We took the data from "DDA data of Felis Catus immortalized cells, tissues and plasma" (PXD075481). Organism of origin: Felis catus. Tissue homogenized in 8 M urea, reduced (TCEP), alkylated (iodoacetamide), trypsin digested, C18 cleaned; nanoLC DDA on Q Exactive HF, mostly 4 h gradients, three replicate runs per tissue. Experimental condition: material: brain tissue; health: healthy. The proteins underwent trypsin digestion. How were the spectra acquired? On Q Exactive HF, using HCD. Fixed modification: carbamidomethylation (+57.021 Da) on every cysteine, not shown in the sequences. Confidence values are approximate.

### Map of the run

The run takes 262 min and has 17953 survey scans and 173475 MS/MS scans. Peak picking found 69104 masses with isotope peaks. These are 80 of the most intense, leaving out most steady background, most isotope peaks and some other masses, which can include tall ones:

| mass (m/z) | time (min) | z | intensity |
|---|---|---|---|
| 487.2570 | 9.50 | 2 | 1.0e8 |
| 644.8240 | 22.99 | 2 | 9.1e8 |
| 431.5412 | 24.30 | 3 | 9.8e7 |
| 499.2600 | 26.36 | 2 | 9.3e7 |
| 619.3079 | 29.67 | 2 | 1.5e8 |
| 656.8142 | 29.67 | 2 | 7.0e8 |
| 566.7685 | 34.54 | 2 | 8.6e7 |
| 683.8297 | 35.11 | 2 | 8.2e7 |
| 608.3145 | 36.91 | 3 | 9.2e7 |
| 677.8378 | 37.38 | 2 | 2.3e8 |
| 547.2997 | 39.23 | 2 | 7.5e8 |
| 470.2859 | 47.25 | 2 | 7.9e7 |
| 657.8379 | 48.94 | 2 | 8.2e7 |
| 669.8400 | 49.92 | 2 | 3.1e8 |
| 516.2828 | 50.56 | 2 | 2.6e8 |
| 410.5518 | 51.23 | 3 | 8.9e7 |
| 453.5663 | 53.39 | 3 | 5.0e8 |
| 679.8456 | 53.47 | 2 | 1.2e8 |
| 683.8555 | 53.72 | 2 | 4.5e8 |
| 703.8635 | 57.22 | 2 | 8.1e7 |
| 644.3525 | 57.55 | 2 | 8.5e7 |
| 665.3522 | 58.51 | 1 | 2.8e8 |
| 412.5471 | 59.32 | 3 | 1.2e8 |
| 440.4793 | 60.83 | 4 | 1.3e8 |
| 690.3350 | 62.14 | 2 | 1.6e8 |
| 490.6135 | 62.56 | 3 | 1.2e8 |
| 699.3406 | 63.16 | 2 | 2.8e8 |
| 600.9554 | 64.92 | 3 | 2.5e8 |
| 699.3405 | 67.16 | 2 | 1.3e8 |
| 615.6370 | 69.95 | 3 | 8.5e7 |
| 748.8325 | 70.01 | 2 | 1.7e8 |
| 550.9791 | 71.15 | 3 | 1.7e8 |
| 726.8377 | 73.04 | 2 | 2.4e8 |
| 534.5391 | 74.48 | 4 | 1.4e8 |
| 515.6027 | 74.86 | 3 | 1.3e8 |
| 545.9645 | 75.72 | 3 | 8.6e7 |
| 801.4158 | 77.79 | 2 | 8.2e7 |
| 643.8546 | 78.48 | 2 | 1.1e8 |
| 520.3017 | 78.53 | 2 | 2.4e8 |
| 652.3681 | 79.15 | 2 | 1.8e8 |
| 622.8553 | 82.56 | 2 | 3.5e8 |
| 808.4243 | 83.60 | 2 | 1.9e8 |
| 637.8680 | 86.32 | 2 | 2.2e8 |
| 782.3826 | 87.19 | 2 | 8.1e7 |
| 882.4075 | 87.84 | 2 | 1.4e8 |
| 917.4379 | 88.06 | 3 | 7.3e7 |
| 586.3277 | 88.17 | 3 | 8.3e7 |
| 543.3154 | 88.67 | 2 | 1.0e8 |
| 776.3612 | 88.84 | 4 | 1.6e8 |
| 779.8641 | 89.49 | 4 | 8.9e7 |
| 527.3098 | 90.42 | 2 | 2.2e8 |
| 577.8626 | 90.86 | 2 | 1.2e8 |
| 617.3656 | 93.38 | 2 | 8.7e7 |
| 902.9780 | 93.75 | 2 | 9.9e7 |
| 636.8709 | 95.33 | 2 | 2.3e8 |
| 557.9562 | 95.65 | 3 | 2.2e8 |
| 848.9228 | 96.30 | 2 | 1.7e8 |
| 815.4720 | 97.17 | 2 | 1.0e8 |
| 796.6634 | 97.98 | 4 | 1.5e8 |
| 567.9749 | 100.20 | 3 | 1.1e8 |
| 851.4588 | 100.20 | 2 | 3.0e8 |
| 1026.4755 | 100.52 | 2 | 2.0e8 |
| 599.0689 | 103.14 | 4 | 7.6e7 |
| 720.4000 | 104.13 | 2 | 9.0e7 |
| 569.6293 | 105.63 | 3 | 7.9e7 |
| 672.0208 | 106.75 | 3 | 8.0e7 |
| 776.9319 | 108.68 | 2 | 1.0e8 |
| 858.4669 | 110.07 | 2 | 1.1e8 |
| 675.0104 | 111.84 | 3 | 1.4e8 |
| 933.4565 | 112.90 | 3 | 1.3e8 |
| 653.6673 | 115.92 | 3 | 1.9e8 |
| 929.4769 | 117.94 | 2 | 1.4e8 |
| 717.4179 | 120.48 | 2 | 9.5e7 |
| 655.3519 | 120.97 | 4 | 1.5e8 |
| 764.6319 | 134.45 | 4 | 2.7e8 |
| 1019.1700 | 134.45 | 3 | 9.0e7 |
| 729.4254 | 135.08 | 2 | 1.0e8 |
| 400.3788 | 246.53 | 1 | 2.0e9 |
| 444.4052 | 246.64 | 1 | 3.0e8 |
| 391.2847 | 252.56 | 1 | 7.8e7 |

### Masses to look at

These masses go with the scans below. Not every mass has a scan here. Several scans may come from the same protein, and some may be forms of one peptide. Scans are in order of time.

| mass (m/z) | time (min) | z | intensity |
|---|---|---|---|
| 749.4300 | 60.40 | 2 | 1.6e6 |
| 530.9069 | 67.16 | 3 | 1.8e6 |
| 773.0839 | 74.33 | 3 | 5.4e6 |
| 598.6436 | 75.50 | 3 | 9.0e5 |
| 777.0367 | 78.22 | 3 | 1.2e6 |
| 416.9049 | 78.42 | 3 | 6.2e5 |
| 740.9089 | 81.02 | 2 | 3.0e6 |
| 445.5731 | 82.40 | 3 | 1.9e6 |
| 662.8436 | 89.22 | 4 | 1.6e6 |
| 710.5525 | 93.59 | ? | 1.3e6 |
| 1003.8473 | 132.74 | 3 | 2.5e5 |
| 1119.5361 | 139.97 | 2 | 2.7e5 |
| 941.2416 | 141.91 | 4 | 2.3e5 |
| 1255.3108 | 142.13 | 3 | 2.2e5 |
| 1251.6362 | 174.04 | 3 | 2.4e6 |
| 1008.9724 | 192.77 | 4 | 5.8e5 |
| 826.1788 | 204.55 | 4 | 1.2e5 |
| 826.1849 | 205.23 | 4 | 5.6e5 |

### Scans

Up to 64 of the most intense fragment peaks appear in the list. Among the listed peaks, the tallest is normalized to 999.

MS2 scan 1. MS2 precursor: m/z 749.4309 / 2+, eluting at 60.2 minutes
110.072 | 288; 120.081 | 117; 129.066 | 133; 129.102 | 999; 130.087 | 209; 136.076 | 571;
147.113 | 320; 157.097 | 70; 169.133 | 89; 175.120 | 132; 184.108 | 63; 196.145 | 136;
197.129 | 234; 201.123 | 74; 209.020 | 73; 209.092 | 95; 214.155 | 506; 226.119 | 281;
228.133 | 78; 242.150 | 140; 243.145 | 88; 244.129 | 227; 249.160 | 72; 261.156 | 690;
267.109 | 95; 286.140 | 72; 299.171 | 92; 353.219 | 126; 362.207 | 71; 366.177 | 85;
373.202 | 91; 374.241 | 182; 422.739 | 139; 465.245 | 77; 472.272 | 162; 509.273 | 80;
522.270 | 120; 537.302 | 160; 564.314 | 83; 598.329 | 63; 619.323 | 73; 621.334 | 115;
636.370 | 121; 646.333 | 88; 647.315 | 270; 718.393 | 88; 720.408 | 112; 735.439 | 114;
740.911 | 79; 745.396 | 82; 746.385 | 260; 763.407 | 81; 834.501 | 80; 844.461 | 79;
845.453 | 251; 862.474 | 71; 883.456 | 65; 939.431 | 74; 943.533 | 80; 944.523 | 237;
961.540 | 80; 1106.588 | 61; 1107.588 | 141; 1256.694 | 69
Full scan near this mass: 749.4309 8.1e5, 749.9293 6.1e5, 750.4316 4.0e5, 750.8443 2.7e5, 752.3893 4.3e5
Annotated peaks:
y1 +K 147.113
y2 +N 261.156
y3 +I 374.241
y4 +Y 537.302
y5 +V 636.370
y6 +V 735.439
y7 +V 834.501
y11 1256.694
b2 +QI 242.150
b3 +G 299.171
b7 763.407
b8 +V 862.474
b9 +V 961.540
y1-H2O 129.102
y1-NH3 130.087
y2-H2O 243.145
y2-NH3 244.129
b5-H2O 509.273
b6-H2O 646.333
b6-NH3 647.315
b7-H2O 745.396
b7-NH3 746.385
b7-H2O++ 373.202
b8-H2O 844.461
b8-NH3 845.453
b8-H2O++ 422.739
b9-H2O 943.533
b9-NH3 944.523
b9-H2O++ 472.272
b10-H2O 1106.588
b10-NH3 1107.588
a2 214.155
precursor-NH3++ 740.911
int. GV 157.097
int. IN 228.133
int. EH 267.109
int. GVE 286.140
int. VVY 362.207
int. VEH 366.177
int. VEHV 465.245
imm(H) 110.072
imm(Y) 136.076
Potential peptides:
- QIGVEHVVVYINK: 99%
Source protein: Elongation factor Tu (TUFM, A0ABI7Z494)

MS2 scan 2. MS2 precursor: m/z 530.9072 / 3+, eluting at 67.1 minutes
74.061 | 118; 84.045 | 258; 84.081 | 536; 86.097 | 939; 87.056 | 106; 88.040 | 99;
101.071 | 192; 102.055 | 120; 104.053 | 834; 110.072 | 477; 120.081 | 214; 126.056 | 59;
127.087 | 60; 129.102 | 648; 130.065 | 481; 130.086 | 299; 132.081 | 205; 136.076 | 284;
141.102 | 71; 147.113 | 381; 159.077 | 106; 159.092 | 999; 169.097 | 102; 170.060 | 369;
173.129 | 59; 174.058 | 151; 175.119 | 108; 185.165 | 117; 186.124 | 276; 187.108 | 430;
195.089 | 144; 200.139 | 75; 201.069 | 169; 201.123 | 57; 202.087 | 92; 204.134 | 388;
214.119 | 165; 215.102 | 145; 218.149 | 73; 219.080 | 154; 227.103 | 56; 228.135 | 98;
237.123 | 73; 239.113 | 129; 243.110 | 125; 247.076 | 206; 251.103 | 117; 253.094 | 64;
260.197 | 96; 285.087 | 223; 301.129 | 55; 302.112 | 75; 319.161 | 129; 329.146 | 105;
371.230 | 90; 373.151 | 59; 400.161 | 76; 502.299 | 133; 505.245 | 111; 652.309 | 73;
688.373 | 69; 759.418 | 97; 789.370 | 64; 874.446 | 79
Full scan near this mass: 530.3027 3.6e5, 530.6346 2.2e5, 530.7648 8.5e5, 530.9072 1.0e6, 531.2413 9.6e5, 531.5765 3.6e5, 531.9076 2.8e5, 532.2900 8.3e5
Annotated peaks:
y1 +K 147.113
y1++ 74.061
y2 +G 204.134
y3 +D 319.161
y4 +W 505.245
y5 +F 652.309
y6 +H 789.370
b2 +MD 247.076
y1-H2O 129.102
y1-NH3 130.086
y2-H2O 186.124
y2-NH3 187.108
a2 219.080
int. DVN 329.146
int. DHF 400.161
imm(Q-NH3) 84.045
imm(K-NH3) 84.081
imm(N) 87.056
imm(D) 88.040
imm(Q) 101.071
imm(M) 104.053
imm(H) 110.072
imm(F) 120.081
imm(W) 159.092
Potential peptides:
- MDVNVQDHFWDGK: 99%
Source protein: Stimulator of chondrogenesis 1 (SCRG1, A0ABI7WQ91)
Another precursor seems to contribute: WDAWNQLK/2 at m/z 530.77, with y2 260.197, b2 302.112, b3 373.151, y4 502.299, y6 759.418, y7 874.446

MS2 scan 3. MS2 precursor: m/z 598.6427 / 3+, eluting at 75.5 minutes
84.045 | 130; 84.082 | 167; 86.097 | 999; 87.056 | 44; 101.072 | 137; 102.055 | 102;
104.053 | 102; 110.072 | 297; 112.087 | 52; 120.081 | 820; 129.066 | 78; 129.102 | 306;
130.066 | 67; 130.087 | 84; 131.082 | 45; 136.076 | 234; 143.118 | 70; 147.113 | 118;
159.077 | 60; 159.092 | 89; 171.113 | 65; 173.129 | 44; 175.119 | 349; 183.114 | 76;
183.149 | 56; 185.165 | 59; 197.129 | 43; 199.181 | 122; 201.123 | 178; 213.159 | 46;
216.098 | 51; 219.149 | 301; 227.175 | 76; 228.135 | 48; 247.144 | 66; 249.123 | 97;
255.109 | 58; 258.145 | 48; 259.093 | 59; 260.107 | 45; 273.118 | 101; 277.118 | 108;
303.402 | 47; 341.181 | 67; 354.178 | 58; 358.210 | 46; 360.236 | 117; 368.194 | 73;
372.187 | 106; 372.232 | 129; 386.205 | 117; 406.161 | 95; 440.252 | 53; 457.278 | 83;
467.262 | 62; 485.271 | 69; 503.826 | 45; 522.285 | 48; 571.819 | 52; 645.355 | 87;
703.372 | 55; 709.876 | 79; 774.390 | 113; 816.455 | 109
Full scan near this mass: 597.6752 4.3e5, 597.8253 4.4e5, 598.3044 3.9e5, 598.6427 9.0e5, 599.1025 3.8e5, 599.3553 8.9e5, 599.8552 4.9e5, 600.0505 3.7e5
Annotated peaks:
y1 +R 175.119
y6++ 372.232
y9++ +QGD 522.285
y10++ +V 571.819
y11++ +F 645.355
y12++ +E 709.876
y13++ +E 774.390
b2 +VF 247.144
a2 219.149
int. FEE 406.161
imm(E-H2O) 84.045
imm(L/I) 86.097
imm(Q) 101.072
imm(E) 102.055
imm(R-NH3) 112.087
imm(F) 120.081
Potential peptides:
- VFEEFVQGDAEVLRR: 99%
Source protein: Kinase (ITPKA, A0ABI7XZU6)

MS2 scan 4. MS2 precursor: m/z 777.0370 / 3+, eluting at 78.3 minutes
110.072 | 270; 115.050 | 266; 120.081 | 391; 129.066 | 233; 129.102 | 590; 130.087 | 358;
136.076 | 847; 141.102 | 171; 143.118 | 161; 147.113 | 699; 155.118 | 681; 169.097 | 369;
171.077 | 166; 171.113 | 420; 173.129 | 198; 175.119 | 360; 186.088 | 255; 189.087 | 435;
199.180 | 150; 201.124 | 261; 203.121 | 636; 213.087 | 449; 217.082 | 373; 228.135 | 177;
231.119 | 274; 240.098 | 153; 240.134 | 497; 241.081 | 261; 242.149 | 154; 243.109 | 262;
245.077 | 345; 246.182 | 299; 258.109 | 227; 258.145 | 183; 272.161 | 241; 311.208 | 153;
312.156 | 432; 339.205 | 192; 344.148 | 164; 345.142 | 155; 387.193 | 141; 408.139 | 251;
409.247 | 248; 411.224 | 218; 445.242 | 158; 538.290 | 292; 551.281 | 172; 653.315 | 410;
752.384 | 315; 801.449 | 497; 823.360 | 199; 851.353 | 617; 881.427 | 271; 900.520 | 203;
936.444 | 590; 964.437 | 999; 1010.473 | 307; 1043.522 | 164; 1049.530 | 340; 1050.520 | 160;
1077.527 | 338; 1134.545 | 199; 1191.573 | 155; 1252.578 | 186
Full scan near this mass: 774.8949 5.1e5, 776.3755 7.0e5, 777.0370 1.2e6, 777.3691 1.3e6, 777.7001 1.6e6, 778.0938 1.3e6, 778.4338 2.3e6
Annotated peaks:
y1 +K 147.113
y2 +V 246.182
y3 +Y 409.247
y4 +E 538.290
y5 +D 653.315
y6 +V 752.384
y7 +E 881.427
y8 +E 1010.473
y11 +GGQ 1252.578
b2 +SE 217.082
b7 851.353
b8 +L 964.437
b9 +L 1077.527
b10 +G 1134.545
b11 +G 1191.573
y1-H2O 129.102
y1-NH3 130.087
a2 189.087
a7 823.360
a8 936.444
a9 1049.530
int. LGG 228.135
int. GGQ 243.109
int. EVD 344.148
int. EYD 408.139
imm(Y) 136.076
Potential peptides:
- SEYDREALLGGQEEVDEYVK: 99%
Source protein: EF-hand domain-containing protein (RCN2, A0ABI7YAS5)

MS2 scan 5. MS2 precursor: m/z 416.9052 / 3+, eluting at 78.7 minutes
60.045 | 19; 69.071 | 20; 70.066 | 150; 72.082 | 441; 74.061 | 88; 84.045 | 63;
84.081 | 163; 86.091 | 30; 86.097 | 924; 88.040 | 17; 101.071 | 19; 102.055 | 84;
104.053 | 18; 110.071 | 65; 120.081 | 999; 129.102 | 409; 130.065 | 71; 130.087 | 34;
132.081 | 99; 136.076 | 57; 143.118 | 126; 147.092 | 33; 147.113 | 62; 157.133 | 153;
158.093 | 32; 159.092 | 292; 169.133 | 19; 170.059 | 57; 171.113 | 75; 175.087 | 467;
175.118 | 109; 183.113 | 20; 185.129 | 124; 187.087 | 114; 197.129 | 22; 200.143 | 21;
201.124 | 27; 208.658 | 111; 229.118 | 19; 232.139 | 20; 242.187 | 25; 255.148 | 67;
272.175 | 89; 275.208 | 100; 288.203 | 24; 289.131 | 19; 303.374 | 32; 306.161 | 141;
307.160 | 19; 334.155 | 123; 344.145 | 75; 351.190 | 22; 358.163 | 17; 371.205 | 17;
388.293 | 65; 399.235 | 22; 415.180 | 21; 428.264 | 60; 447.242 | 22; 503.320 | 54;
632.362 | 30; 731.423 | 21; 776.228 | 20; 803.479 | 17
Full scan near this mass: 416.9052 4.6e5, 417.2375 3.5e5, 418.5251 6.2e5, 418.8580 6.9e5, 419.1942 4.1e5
Annotated peaks:
y1 +K 147.113
y1++ 74.061
y2 +K 275.208
y3 +L 388.293
y4 +D 503.320
y5 +E 632.362
y6 +V 731.423
b2 +FW 334.155
b3 +L 447.242
y1-H2O 129.102
y1-NH3 130.087
a2 306.161
int. AV-CO 143.118
int. LA-CO 157.133
int. AV 171.113
int. LA 185.129
int. VE-CO 201.124
int. VE 229.118
int. LK 242.187
int. VED 344.145
int. EDL 358.163
int. AVED 415.180
imm(V) 72.082
imm(E-H2O) 84.045
imm(K-NH3) 84.081
imm(L/I) 86.097
imm(D) 88.040
imm(E) 102.055
imm(F) 120.081
imm(W) 159.092
Potential peptides:
- FWLAVEDLKK: 99%
Source protein: Regulator of G protein signaling 7 (RGS7, A0ABI7WNJ2)

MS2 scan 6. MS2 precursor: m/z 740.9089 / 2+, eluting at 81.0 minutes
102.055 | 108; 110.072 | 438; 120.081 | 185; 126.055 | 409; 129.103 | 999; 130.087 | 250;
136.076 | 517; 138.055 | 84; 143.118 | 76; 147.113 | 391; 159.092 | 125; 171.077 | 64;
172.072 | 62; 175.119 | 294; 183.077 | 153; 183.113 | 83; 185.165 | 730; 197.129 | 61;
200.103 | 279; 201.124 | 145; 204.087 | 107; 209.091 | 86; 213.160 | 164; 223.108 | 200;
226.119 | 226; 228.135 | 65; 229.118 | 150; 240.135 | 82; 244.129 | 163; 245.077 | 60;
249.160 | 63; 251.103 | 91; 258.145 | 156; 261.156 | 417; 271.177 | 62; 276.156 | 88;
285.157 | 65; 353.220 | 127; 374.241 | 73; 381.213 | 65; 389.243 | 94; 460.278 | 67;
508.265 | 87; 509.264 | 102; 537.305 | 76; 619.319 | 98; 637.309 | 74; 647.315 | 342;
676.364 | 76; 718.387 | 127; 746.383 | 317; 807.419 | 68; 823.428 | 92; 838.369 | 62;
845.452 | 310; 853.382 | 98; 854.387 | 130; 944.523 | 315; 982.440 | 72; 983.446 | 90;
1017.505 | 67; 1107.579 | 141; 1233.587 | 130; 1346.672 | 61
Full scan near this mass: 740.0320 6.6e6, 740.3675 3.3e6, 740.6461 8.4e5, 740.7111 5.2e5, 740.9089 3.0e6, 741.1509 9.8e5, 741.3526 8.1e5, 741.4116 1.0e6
Compared with scan 1, this peptide measures about 17.04 Da lighter. Shared peaks include scan 1's y1, y2, y3 and y4.
Annotated peaks:
y1 +K 147.113
y2 +N 261.156
y3 +I 374.241
y4 +Y 537.305
b4 381.213
b6 +EH 647.315
b7 +V 746.383
b8 +V 845.452
b9 +V 944.523
b10 +Y 1107.579
y1-H2O 129.103
y1-NH3 130.087
y2-NH3 244.129
a2 197.129
a4 353.220
a6 619.319
a7 718.387
imm(E) 102.055
imm(H) 110.072
imm(Y) 136.076
Potential peptides:
- (-17.03)-QIGVEHVVVYINK: 99%
Source protein: Elongation factor Tu (TUFM, A0ABI7Z494)
Another precursor seems to contribute: LDETGNLMISEGHFASETIR/3 at m/z 740.70, with y1 175.119, b2 229.118, y6 676.364, y7 823.428, y11 1233.587, y12 1346.672

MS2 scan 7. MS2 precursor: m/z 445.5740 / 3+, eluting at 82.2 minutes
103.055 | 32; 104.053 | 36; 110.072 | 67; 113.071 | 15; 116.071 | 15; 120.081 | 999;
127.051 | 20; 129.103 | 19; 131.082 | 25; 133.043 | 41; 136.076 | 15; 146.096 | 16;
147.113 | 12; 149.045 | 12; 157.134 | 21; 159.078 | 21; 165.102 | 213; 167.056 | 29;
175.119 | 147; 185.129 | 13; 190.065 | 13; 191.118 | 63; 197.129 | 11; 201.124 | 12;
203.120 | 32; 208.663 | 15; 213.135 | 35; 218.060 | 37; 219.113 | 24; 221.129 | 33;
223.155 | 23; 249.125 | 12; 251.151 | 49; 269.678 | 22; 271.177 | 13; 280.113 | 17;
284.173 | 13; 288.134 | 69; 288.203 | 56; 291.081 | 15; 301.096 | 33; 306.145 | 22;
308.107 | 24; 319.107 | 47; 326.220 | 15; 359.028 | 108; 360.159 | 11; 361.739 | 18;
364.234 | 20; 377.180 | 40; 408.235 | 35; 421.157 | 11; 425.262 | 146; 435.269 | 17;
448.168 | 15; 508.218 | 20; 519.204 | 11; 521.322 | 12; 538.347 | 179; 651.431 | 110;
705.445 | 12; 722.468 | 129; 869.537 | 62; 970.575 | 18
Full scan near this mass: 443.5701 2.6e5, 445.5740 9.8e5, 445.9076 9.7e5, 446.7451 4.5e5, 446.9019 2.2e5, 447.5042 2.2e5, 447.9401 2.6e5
Annotated peaks:
y1 +R 175.119
y2 +I 288.203
y3 +H 425.262
y3++ 213.135
y4 +L 538.347
y4++ 269.678
y5 +I 651.431
y5++ 326.220
y6 +A 722.468
y6++ 361.739
y7 +F 869.537
y7++ 435.269
b2 +FC 308.107
y2-NH3 271.177
y3-NH3 408.235
y4-NH3 521.322
y6-NH3 705.445
b4-H2O 448.168
a2 280.113
int. GT-CO 131.082
int. AI-CO 157.134
int. GT 159.078
int. AI 185.129
int. CG-CO 190.065
int. FA-CO 191.118
int. CG 218.060
int. FA 219.113
int. TF-CO 221.129
int. LH-CO 223.155
int. TF 249.125
int. LH 251.151
int. GTF-H2O 288.134
int. CGT-H2O 301.096
int. GTF 306.145
int. CGT 319.107
int. ILH 364.234
int. GTFA 377.180
imm(H) 110.072
imm(F) 120.081
imm(C(cam)) 133.043
Potential peptides:
- FCGTFAILHIR: 99%
Source protein: Phosphoglucomutase 2 like 1 (PGM2L1, A0ABI7YCV8)

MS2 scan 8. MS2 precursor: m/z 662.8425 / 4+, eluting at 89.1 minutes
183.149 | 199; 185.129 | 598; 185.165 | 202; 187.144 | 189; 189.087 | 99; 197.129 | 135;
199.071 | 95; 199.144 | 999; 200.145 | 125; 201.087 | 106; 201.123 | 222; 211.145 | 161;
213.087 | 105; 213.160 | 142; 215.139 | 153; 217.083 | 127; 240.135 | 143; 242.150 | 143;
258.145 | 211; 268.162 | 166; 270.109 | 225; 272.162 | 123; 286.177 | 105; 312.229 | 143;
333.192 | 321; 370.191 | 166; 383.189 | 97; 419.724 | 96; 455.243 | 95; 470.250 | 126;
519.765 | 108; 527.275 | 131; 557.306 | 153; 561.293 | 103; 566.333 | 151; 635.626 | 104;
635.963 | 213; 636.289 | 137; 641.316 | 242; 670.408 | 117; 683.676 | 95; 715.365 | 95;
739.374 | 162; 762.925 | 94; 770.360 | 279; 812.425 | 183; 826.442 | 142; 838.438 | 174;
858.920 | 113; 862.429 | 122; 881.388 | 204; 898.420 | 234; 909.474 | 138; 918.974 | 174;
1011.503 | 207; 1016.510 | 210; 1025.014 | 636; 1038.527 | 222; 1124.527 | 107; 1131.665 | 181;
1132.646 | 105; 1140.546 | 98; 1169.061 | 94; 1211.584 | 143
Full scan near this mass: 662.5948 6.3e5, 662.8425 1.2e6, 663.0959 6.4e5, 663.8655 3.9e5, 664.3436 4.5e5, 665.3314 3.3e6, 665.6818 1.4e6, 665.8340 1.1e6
Annotated peaks:
y2 +WK 333.192
y3 +H 470.250
y4 +G 527.275
y5 +N 641.316
y6 +E 770.360
y7 +Q 898.420
y8 +L 1011.503
y9 +E 1140.546
y10 +A 1211.584
y16++ 918.974
y18++ +PD 1025.014
y18+++ 683.676
b2 +VV 199.144
b3 +L 312.229
y7-NH3 881.388
y13-NH3++ 739.374
int. AVA 242.150
int. LAT 286.177
Potential peptides:
- VVLATDPDADRLAVAELQENGHWK at M+1: 99%
Source protein: Phosphoglucomutase 2 like 1 (PGM2L1, A0ABI7YCV8)

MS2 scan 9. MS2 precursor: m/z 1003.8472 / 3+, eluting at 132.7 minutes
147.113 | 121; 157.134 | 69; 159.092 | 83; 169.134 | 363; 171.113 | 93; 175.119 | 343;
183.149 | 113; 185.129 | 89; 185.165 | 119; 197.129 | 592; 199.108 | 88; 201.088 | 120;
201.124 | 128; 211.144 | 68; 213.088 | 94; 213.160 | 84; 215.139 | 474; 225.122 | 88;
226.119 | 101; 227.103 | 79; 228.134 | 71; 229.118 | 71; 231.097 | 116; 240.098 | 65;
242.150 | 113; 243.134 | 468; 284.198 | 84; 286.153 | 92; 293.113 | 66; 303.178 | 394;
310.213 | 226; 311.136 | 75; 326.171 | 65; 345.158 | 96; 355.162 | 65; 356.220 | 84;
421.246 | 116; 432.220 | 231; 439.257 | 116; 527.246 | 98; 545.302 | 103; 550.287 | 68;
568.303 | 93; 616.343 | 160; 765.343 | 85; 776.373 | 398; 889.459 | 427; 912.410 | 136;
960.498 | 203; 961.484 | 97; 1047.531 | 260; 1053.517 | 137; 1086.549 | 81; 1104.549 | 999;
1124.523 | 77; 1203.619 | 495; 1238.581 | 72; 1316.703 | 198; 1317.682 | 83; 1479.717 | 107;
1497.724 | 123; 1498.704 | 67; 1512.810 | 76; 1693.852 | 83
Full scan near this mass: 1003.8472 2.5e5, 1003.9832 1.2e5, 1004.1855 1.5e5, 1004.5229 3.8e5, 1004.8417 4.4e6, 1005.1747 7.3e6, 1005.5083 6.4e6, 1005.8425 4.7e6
Annotated peaks:
y1 +R 175.119
y2 +Q 303.178
y3 +E 432.220
y4 +L 545.302
y5 +A 616.343
y6 +C 776.373
y7 +L 889.459
y8 +A 960.498
y9 +S 1047.531
y10 +G 1104.549
y11 +V 1203.619
y12 +I 1316.703
y14 +PV 1512.810
b2 +EL 243.134
b3 +L 356.220
b13 1497.724
b15 +PV 1693.852
y2-NH3 286.153
y10-H2O 1086.549
b2-H2O 225.122
b4-H2O 439.257
b5-H2O 568.303
b13-H2O 1479.717
a2 215.139
int. AL-CO 157.134
int. PV-CO 169.134
int. TP-CO 171.113
int. AL 185.129
int. VI-CO 185.165
int. PV 197.129
int. TP 199.108
int. TE-H2O 213.088
int. VI 213.160
int. TE 231.097
int. PVI 310.213
int. ALC 345.158
Potential peptides:
- ELLTEFGYKGEETPVIVGSALCALEQR: 99%
Source protein: Elongation factor Tu (TUFM, A0ABI7Z494)

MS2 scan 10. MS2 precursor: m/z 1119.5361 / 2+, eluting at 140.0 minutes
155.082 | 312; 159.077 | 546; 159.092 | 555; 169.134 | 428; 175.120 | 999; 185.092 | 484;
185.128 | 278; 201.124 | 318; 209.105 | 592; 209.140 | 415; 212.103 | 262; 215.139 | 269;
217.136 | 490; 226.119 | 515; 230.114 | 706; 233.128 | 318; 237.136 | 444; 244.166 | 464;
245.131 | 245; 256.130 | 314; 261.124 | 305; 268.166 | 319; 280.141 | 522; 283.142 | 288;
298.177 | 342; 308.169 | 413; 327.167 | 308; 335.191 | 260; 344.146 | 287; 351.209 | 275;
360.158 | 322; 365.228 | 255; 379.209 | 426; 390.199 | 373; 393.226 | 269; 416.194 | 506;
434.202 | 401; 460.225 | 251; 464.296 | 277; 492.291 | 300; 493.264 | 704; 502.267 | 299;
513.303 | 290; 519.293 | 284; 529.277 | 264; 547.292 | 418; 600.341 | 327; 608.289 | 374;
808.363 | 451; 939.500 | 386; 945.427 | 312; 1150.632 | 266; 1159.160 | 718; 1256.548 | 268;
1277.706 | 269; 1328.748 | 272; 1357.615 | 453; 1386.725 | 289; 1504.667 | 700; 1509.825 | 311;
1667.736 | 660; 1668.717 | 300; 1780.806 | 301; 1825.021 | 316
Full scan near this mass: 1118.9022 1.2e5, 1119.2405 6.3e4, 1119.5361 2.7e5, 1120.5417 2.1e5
Annotated peaks:
y1 +R 175.120
y10 1256.548
y11 +T 1357.615
y12 +F 1504.667
y13 +Y 1667.736
y14 +L 1780.806
b2 +LA 185.128
b3-H2O 268.166
Potential peptides:
- LATTALYFTYSALEEEMER: 90%
Source protein: heme oxygenase (biliverdin-producing) (HMOX2, A0ABI7WGS2)

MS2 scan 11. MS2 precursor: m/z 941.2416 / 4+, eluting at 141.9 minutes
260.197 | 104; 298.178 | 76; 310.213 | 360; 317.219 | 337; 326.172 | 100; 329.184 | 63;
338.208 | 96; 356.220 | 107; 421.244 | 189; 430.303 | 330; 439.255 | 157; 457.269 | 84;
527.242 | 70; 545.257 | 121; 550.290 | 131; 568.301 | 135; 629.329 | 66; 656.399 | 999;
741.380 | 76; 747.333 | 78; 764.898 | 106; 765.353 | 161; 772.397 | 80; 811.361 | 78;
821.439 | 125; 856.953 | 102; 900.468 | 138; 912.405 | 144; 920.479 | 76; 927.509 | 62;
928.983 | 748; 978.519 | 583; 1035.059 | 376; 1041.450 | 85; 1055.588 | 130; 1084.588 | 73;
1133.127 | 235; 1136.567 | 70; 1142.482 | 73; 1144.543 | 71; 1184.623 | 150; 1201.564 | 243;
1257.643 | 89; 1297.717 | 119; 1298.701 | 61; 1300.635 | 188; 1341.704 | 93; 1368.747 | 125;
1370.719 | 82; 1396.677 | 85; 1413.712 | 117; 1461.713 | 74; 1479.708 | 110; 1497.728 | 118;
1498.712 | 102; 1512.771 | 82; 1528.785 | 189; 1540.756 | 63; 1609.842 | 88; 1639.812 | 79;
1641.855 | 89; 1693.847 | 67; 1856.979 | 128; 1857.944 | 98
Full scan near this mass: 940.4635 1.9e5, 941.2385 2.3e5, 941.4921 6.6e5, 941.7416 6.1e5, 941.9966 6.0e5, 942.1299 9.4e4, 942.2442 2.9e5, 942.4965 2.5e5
Against scan 9, this peptide measures about 752.42 Da heavier. The peaks in common include scan 9's b3, b13 and b15. Moved by the same mass: scan 9's y2 to 1055.588 (y9 here), y3 to 1184.623 (y10 here), y4 to 1297.717 (y11 here), y5 to 1368.747 (y12 here), y6 to 1528.785 (y13 here).
Annotated peaks:
y2 +LK 260.197
y3 +G 317.219
y4 +L 430.303
y6 +PE 656.399
y8 +RD 927.509
y9 +Q 1055.588
y10 +E 1184.623
y11 +L 1297.717
y12 +A 1368.747
y13 +C 1528.785
y13++ 764.898
y14 +L 1641.855
y14++ 821.439
y15++ +A 856.953
y16++ +S 900.468
y17 +G 1856.979
y17++ 928.983
y18++ +V 978.519
y19++ +I 1035.059
y20++ +V 1084.588
y21++ +P 1133.127
b3 +ELL 356.220
b4 +T 457.269
b12 1396.677
b13 +T 1497.728
b15 +PV 1693.847
y17-NH3++ 920.479
b3-H2O 338.208
b4-H2O 439.255
b5-H2O 568.301
b7-H2O 772.397
b13-H2O 1479.708
int. TPV 298.178
int. PVI 310.213
int. GSAL 329.184
Potential peptides:
- ELLTEFGYKGEETPVIVGSALCALEQRDPELGLK: 99%
Source protein: Elongation factor Tu (TUFM, A0ABI7Z494)

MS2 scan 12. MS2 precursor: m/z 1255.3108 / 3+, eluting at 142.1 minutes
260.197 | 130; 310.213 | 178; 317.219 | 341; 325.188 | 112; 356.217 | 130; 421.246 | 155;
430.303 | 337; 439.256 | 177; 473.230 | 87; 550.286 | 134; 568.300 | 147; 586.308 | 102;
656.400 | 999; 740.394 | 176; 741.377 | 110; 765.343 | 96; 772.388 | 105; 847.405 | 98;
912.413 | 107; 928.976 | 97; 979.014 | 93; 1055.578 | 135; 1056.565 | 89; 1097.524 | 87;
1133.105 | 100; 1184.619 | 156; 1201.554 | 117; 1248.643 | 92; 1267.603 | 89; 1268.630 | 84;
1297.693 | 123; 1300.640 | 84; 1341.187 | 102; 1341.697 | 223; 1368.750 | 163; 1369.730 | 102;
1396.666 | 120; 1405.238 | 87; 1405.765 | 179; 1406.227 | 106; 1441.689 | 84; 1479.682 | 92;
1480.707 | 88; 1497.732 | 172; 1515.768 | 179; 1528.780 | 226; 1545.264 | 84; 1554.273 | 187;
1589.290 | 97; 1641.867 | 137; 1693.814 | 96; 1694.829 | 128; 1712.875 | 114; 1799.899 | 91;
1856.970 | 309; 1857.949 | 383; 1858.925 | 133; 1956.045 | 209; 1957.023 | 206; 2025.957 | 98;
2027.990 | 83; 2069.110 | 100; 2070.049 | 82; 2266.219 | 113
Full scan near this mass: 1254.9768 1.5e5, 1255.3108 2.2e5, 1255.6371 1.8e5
Annotated peaks:
y2 +LK 260.197
y3 +G 317.219
y4 +L 430.303
y6 +PE 656.400
y9 +QRD 1055.578
y10 +E 1184.619
y11 +L 1297.693
y12 +A 1368.750
y13 +C 1528.780
y14 +L 1641.867
y15 +A 1712.875
y16 +S 1799.899
y17 +G 1856.970
y17++ 928.976
y18 +V 1956.045
y19 +I 2069.110
y21++ +PV 1133.105
y25++ 1341.187
y26++ +K 1405.238
b3 +ELL 356.217
b5 +TE 586.308
b11 1267.603
b12 +E 1396.666
b13 +T 1497.732
b15 +PV 1693.814
b15++ 847.405
y31-H2O++ 1694.829
b4-H2O 439.256
b5-H2O 568.300
b7-H2O 772.388
b13-H2O 1479.682
b13-NH3 1480.707
b28-NH3++ 1545.264
precursor-H2O+++ 1248.643
int. PVI 310.213
y25++ M+1 1341.697
Potential peptides:
- ELLTEFGYKGEETPVIVGSALCALEQRDPELGLK at M+2: 99%
Source protein: Elongation factor Tu (TUFM, A0ABI7Z494)

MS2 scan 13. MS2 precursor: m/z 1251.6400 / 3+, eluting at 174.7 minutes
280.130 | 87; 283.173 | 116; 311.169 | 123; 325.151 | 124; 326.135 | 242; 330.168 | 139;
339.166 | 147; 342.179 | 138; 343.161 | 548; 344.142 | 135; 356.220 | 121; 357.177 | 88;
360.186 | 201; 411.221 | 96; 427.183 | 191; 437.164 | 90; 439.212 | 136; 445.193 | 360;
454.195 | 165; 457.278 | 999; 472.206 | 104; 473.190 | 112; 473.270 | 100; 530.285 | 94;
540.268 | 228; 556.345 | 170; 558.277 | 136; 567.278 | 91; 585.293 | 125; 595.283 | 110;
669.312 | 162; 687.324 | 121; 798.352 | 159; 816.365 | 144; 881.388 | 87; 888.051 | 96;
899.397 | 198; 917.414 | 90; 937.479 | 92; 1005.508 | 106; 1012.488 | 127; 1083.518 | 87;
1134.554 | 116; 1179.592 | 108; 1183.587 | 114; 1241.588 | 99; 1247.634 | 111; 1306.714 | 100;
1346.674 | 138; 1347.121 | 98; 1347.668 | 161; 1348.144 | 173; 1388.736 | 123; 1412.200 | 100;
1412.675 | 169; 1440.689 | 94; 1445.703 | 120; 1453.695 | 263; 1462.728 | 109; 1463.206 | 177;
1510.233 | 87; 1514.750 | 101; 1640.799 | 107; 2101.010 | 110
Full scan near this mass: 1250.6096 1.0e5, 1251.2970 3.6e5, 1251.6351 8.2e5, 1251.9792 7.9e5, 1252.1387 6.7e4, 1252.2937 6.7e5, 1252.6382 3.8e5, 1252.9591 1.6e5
Annotated peaks:
y3 +NNL 360.186
y4 +L 473.270
y21++ 1247.634
b3 +TID 330.168
b4 +D 445.193
b5 +L 558.277
b6 +E 687.324
b7 +E 816.365
b8 +T 917.414
b19 2101.010
b21++ +HQ 1183.587
b24++ +TLD 1348.144
b25++ +Q(+0.98) 1412.675
b26++ +T 1463.206
b29++ +LLE 1640.799
y3-H2O 342.179
y3-NH3 343.161
y5-NH3 585.293
b4-H2O 427.183
b5-H2O 540.268
b6-H2O 669.312
b7-H2O 798.352
b8-H2O 899.397
b9-H2O 1012.488
b10-H2O 1083.518
b12-H2O 1241.588
a5 530.285
int. ELN-H2O 339.166
int. LLE 356.220
int. ELN 357.177
int. EENV 472.206
int. DDLE 473.190
Potential peptides:
- TIDDLEETLASAKEENVEIHQTLDQ(+0.98)TLLELNNL: 50%
- TIDDLEETLASAKEEN(+0.98)VEIHQTLDQTLLELNNL: 15%
- TIDDLEETLASAKEENVEIHQ(+0.98)TLDQTLLELNNL: 15%
- TIDDLEETLASAKEENVEIHQTLDQTLLELNNL at M+1: 5%
- other: 15%
Source protein: Tropomyosin 2 (TPM2, A0ABI7X2V9)

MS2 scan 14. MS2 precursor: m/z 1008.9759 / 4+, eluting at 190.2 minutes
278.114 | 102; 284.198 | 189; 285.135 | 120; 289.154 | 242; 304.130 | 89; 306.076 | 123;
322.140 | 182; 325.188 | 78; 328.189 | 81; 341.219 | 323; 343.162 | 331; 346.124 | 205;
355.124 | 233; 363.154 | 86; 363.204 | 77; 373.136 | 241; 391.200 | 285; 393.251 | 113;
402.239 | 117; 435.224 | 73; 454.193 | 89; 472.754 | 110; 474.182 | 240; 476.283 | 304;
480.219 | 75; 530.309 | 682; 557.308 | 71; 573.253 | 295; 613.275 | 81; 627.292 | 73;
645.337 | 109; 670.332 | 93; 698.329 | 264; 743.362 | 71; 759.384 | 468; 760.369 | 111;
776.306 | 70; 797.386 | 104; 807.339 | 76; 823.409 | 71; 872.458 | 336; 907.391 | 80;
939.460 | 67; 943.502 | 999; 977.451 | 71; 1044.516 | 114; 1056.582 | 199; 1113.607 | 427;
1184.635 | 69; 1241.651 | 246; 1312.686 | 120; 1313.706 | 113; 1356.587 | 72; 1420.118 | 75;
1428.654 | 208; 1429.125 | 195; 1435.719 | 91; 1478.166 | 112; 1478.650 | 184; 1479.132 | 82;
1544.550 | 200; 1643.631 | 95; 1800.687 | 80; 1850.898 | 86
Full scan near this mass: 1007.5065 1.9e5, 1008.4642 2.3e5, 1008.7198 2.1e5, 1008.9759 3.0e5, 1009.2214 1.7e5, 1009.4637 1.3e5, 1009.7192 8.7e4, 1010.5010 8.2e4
Annotated peaks: -
Potential peptides: none found

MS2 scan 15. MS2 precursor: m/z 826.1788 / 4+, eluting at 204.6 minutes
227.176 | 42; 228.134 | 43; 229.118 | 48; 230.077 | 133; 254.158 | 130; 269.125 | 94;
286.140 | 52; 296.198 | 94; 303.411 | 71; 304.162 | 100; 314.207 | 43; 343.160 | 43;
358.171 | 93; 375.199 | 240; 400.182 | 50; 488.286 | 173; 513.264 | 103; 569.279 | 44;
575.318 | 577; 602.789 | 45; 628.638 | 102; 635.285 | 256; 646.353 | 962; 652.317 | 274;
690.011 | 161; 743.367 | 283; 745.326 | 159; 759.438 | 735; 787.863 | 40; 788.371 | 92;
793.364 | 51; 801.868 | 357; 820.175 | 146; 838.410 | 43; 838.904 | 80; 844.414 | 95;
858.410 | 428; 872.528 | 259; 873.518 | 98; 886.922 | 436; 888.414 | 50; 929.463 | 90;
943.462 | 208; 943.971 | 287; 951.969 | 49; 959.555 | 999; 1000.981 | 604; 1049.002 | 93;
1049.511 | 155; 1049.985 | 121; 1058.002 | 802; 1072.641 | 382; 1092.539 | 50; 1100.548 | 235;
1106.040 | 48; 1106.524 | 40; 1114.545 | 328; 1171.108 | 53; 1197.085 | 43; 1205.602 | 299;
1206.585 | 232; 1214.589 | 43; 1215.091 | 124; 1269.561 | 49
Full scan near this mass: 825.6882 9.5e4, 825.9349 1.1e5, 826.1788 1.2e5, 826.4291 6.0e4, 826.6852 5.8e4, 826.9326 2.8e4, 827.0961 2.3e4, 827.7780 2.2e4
Annotated peaks:
y2 +ER 304.162
y3 +A 375.199
y4 +L 488.286
y5 +S 575.318
y6 +A 646.353
y7 +L 759.438
y8 +I 872.528
y9 +S 959.555
y10 +I 1072.641
b2 +RP 254.158
b4 +WE 569.279
b10 1269.561
b10++ 635.285
b12++ +GY 745.326
b13++ +L 801.868
b14++ +L 858.410
b15++ +G 886.922
b16++ +L 943.462
b17++ +D 1000.981
b18++ +N 1058.002
b19++ +L 1114.545
b19+++ 743.367
b21++ +IS 1214.589
y3-NH3 358.171
b13-NH3++ 793.364
b18-H2O++ 1049.002
b19-NH3++ 1106.040
b21-H2O++ 1205.602
int. LL 227.176
int. NL 228.134
int. LD 229.118
int. DN 230.077
int. GLD 286.140
int. LIS-H2O 296.198
int. LIS 314.207
int. LDN 343.160
int. GLDN 400.182
b16++ M+1 943.971
b18-H2O++ M+1 1049.511
b21++ M+1 1215.091
Potential peptides:
- RPWEEGNREDGYLLGLDNLISILASLAER at M+2: 98%
Source protein: Kinase (ITPKA, A0ABI7XZU6)

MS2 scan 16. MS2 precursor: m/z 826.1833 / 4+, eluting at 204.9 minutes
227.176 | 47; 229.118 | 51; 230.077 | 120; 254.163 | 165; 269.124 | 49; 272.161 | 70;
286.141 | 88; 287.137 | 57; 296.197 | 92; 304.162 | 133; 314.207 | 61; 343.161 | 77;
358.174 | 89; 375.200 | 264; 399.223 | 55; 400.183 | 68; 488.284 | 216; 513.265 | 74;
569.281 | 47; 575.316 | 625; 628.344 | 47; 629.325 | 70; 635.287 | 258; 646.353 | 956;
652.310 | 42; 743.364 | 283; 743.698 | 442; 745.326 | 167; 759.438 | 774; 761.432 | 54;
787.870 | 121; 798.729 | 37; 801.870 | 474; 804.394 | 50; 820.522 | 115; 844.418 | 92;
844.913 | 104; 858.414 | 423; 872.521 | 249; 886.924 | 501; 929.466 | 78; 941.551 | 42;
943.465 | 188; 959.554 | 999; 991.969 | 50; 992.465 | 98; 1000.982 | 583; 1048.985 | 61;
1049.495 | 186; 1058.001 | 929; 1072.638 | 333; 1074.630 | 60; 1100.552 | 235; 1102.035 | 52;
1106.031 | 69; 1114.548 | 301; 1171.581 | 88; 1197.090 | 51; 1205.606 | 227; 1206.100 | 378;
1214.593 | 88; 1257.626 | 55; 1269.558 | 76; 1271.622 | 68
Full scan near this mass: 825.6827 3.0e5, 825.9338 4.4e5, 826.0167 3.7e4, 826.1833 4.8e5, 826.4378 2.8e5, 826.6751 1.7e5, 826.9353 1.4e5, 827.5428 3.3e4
Annotated peaks:
y2 +ER 304.162
y3 +A 375.200
y4 +L 488.284
y5 +S 575.316
y6 +A 646.353
y7 +L 759.438
y8 +I 872.521
y9 +S 959.554
y10 +I 1072.638
b2 +RP 254.163
b4 +WE 569.281
b10 1269.558
b10++ 635.287
b12++ +GY 745.326
b13++ +L 801.870
b14++ +L 858.414
b15++ +G 886.924
b16++ +L 943.465
b17++ +D 1000.982
b18++ +N 1058.001
b19++ +L 1114.548
b19+++ 743.364
b21++ +IS 1214.593
y2-NH3 287.137
y3-NH3 358.174
y6-H2O 628.344
y6-NH3 629.325
y9-H2O 941.551
b17-H2O++ 991.969
b17-NH3++ 992.465
b18-NH3++ 1049.495
b19-NH3++ 1106.031
b21-H2O++ 1205.606
int. LL 227.176
int. LD 229.118
int. DN 230.077
int. LAS 272.161
int. GLD 286.141
int. LIS-H2O 296.197
int. LIS 314.207
int. LDN 343.161
int. LGLD 399.223
int. GLDN 400.183
b19+++ M+1 743.698
b21-H2O++ M+1 1206.100
Potential peptides:
- RPWEEGNREDGYLLGLDNLISILASLAER at M+2: 99%
Source protein: Kinase (ITPKA, A0ABI7XZU6)

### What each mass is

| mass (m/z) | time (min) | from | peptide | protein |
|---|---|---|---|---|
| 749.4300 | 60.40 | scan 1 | QIGVEHVVVYINK | TUFM |
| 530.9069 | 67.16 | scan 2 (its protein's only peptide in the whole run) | MDVNVQDHFWDGK | SCRG1 (rests on one peptide) |
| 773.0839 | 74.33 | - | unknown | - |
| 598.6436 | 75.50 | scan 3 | VFEEFVQGDAEVLRR | ITPKA |
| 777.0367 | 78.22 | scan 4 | SEYDREALLGGQEEVDEYVK | RCN2 |
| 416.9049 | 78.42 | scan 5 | FWLAVEDLKK | RGS7 |
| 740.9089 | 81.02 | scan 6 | (-17.03)-QIGVEHVVVYINK | TUFM |
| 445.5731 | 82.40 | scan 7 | FCGTFAILHIR | PGM2L1 |
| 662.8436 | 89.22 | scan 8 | VVLATDPDADRLAVAELQENGHWK at M+1 | PGM2L1 |
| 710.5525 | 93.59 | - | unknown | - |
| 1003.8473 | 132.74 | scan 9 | ELLTEFGYKGEETPVIVGSALCALEQR | TUFM |
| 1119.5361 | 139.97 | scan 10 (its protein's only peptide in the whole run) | LATTALYFTYSALEEEMER | HMOX2 (rests on one peptide) |
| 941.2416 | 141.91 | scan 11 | ELLTEFGYKGEETPVIVGSALCALEQRDPELGLK | TUFM |
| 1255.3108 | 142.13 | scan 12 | ELLTEFGYKGEETPVIVGSALCALEQRDPELGLK at M+2 | TUFM |
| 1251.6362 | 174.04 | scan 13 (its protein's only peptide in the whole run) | TIDDLEETLASAKEENVEIHQTLDQ(+0.98)TLLELNNL (modification uncertain) | TPM2 (rests on one peptide) |
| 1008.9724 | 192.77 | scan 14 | unknown | - |
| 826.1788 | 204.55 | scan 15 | RPWEEGNREDGYLLGLDNLISILASLAER at M+2 | ITPKA |
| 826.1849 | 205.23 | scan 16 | RPWEEGNREDGYLLGLDNLISILASLAER at M+2 | ITPKA |

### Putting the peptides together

- Scans 1, 6, 9, 11 and 12: 3 peptides of Elongation factor Tu (TUFM, A0ABI7Z494). These scans cover residues 441-453 and 472-505 of its 723 residues.
- Scans 3, 15 and 16: 2 peptides of Kinase (ITPKA, A0ABI7XZU6). These scans cover residues 358-372 and 433-461 of its 461 residues.
- Scans 7 and 8: 2 peptides of Phosphoglucomutase 2 like 1 (PGM2L1, A0ABI7YCV8). These scans cover residues 362-385 and 554-564 of its 657 residues.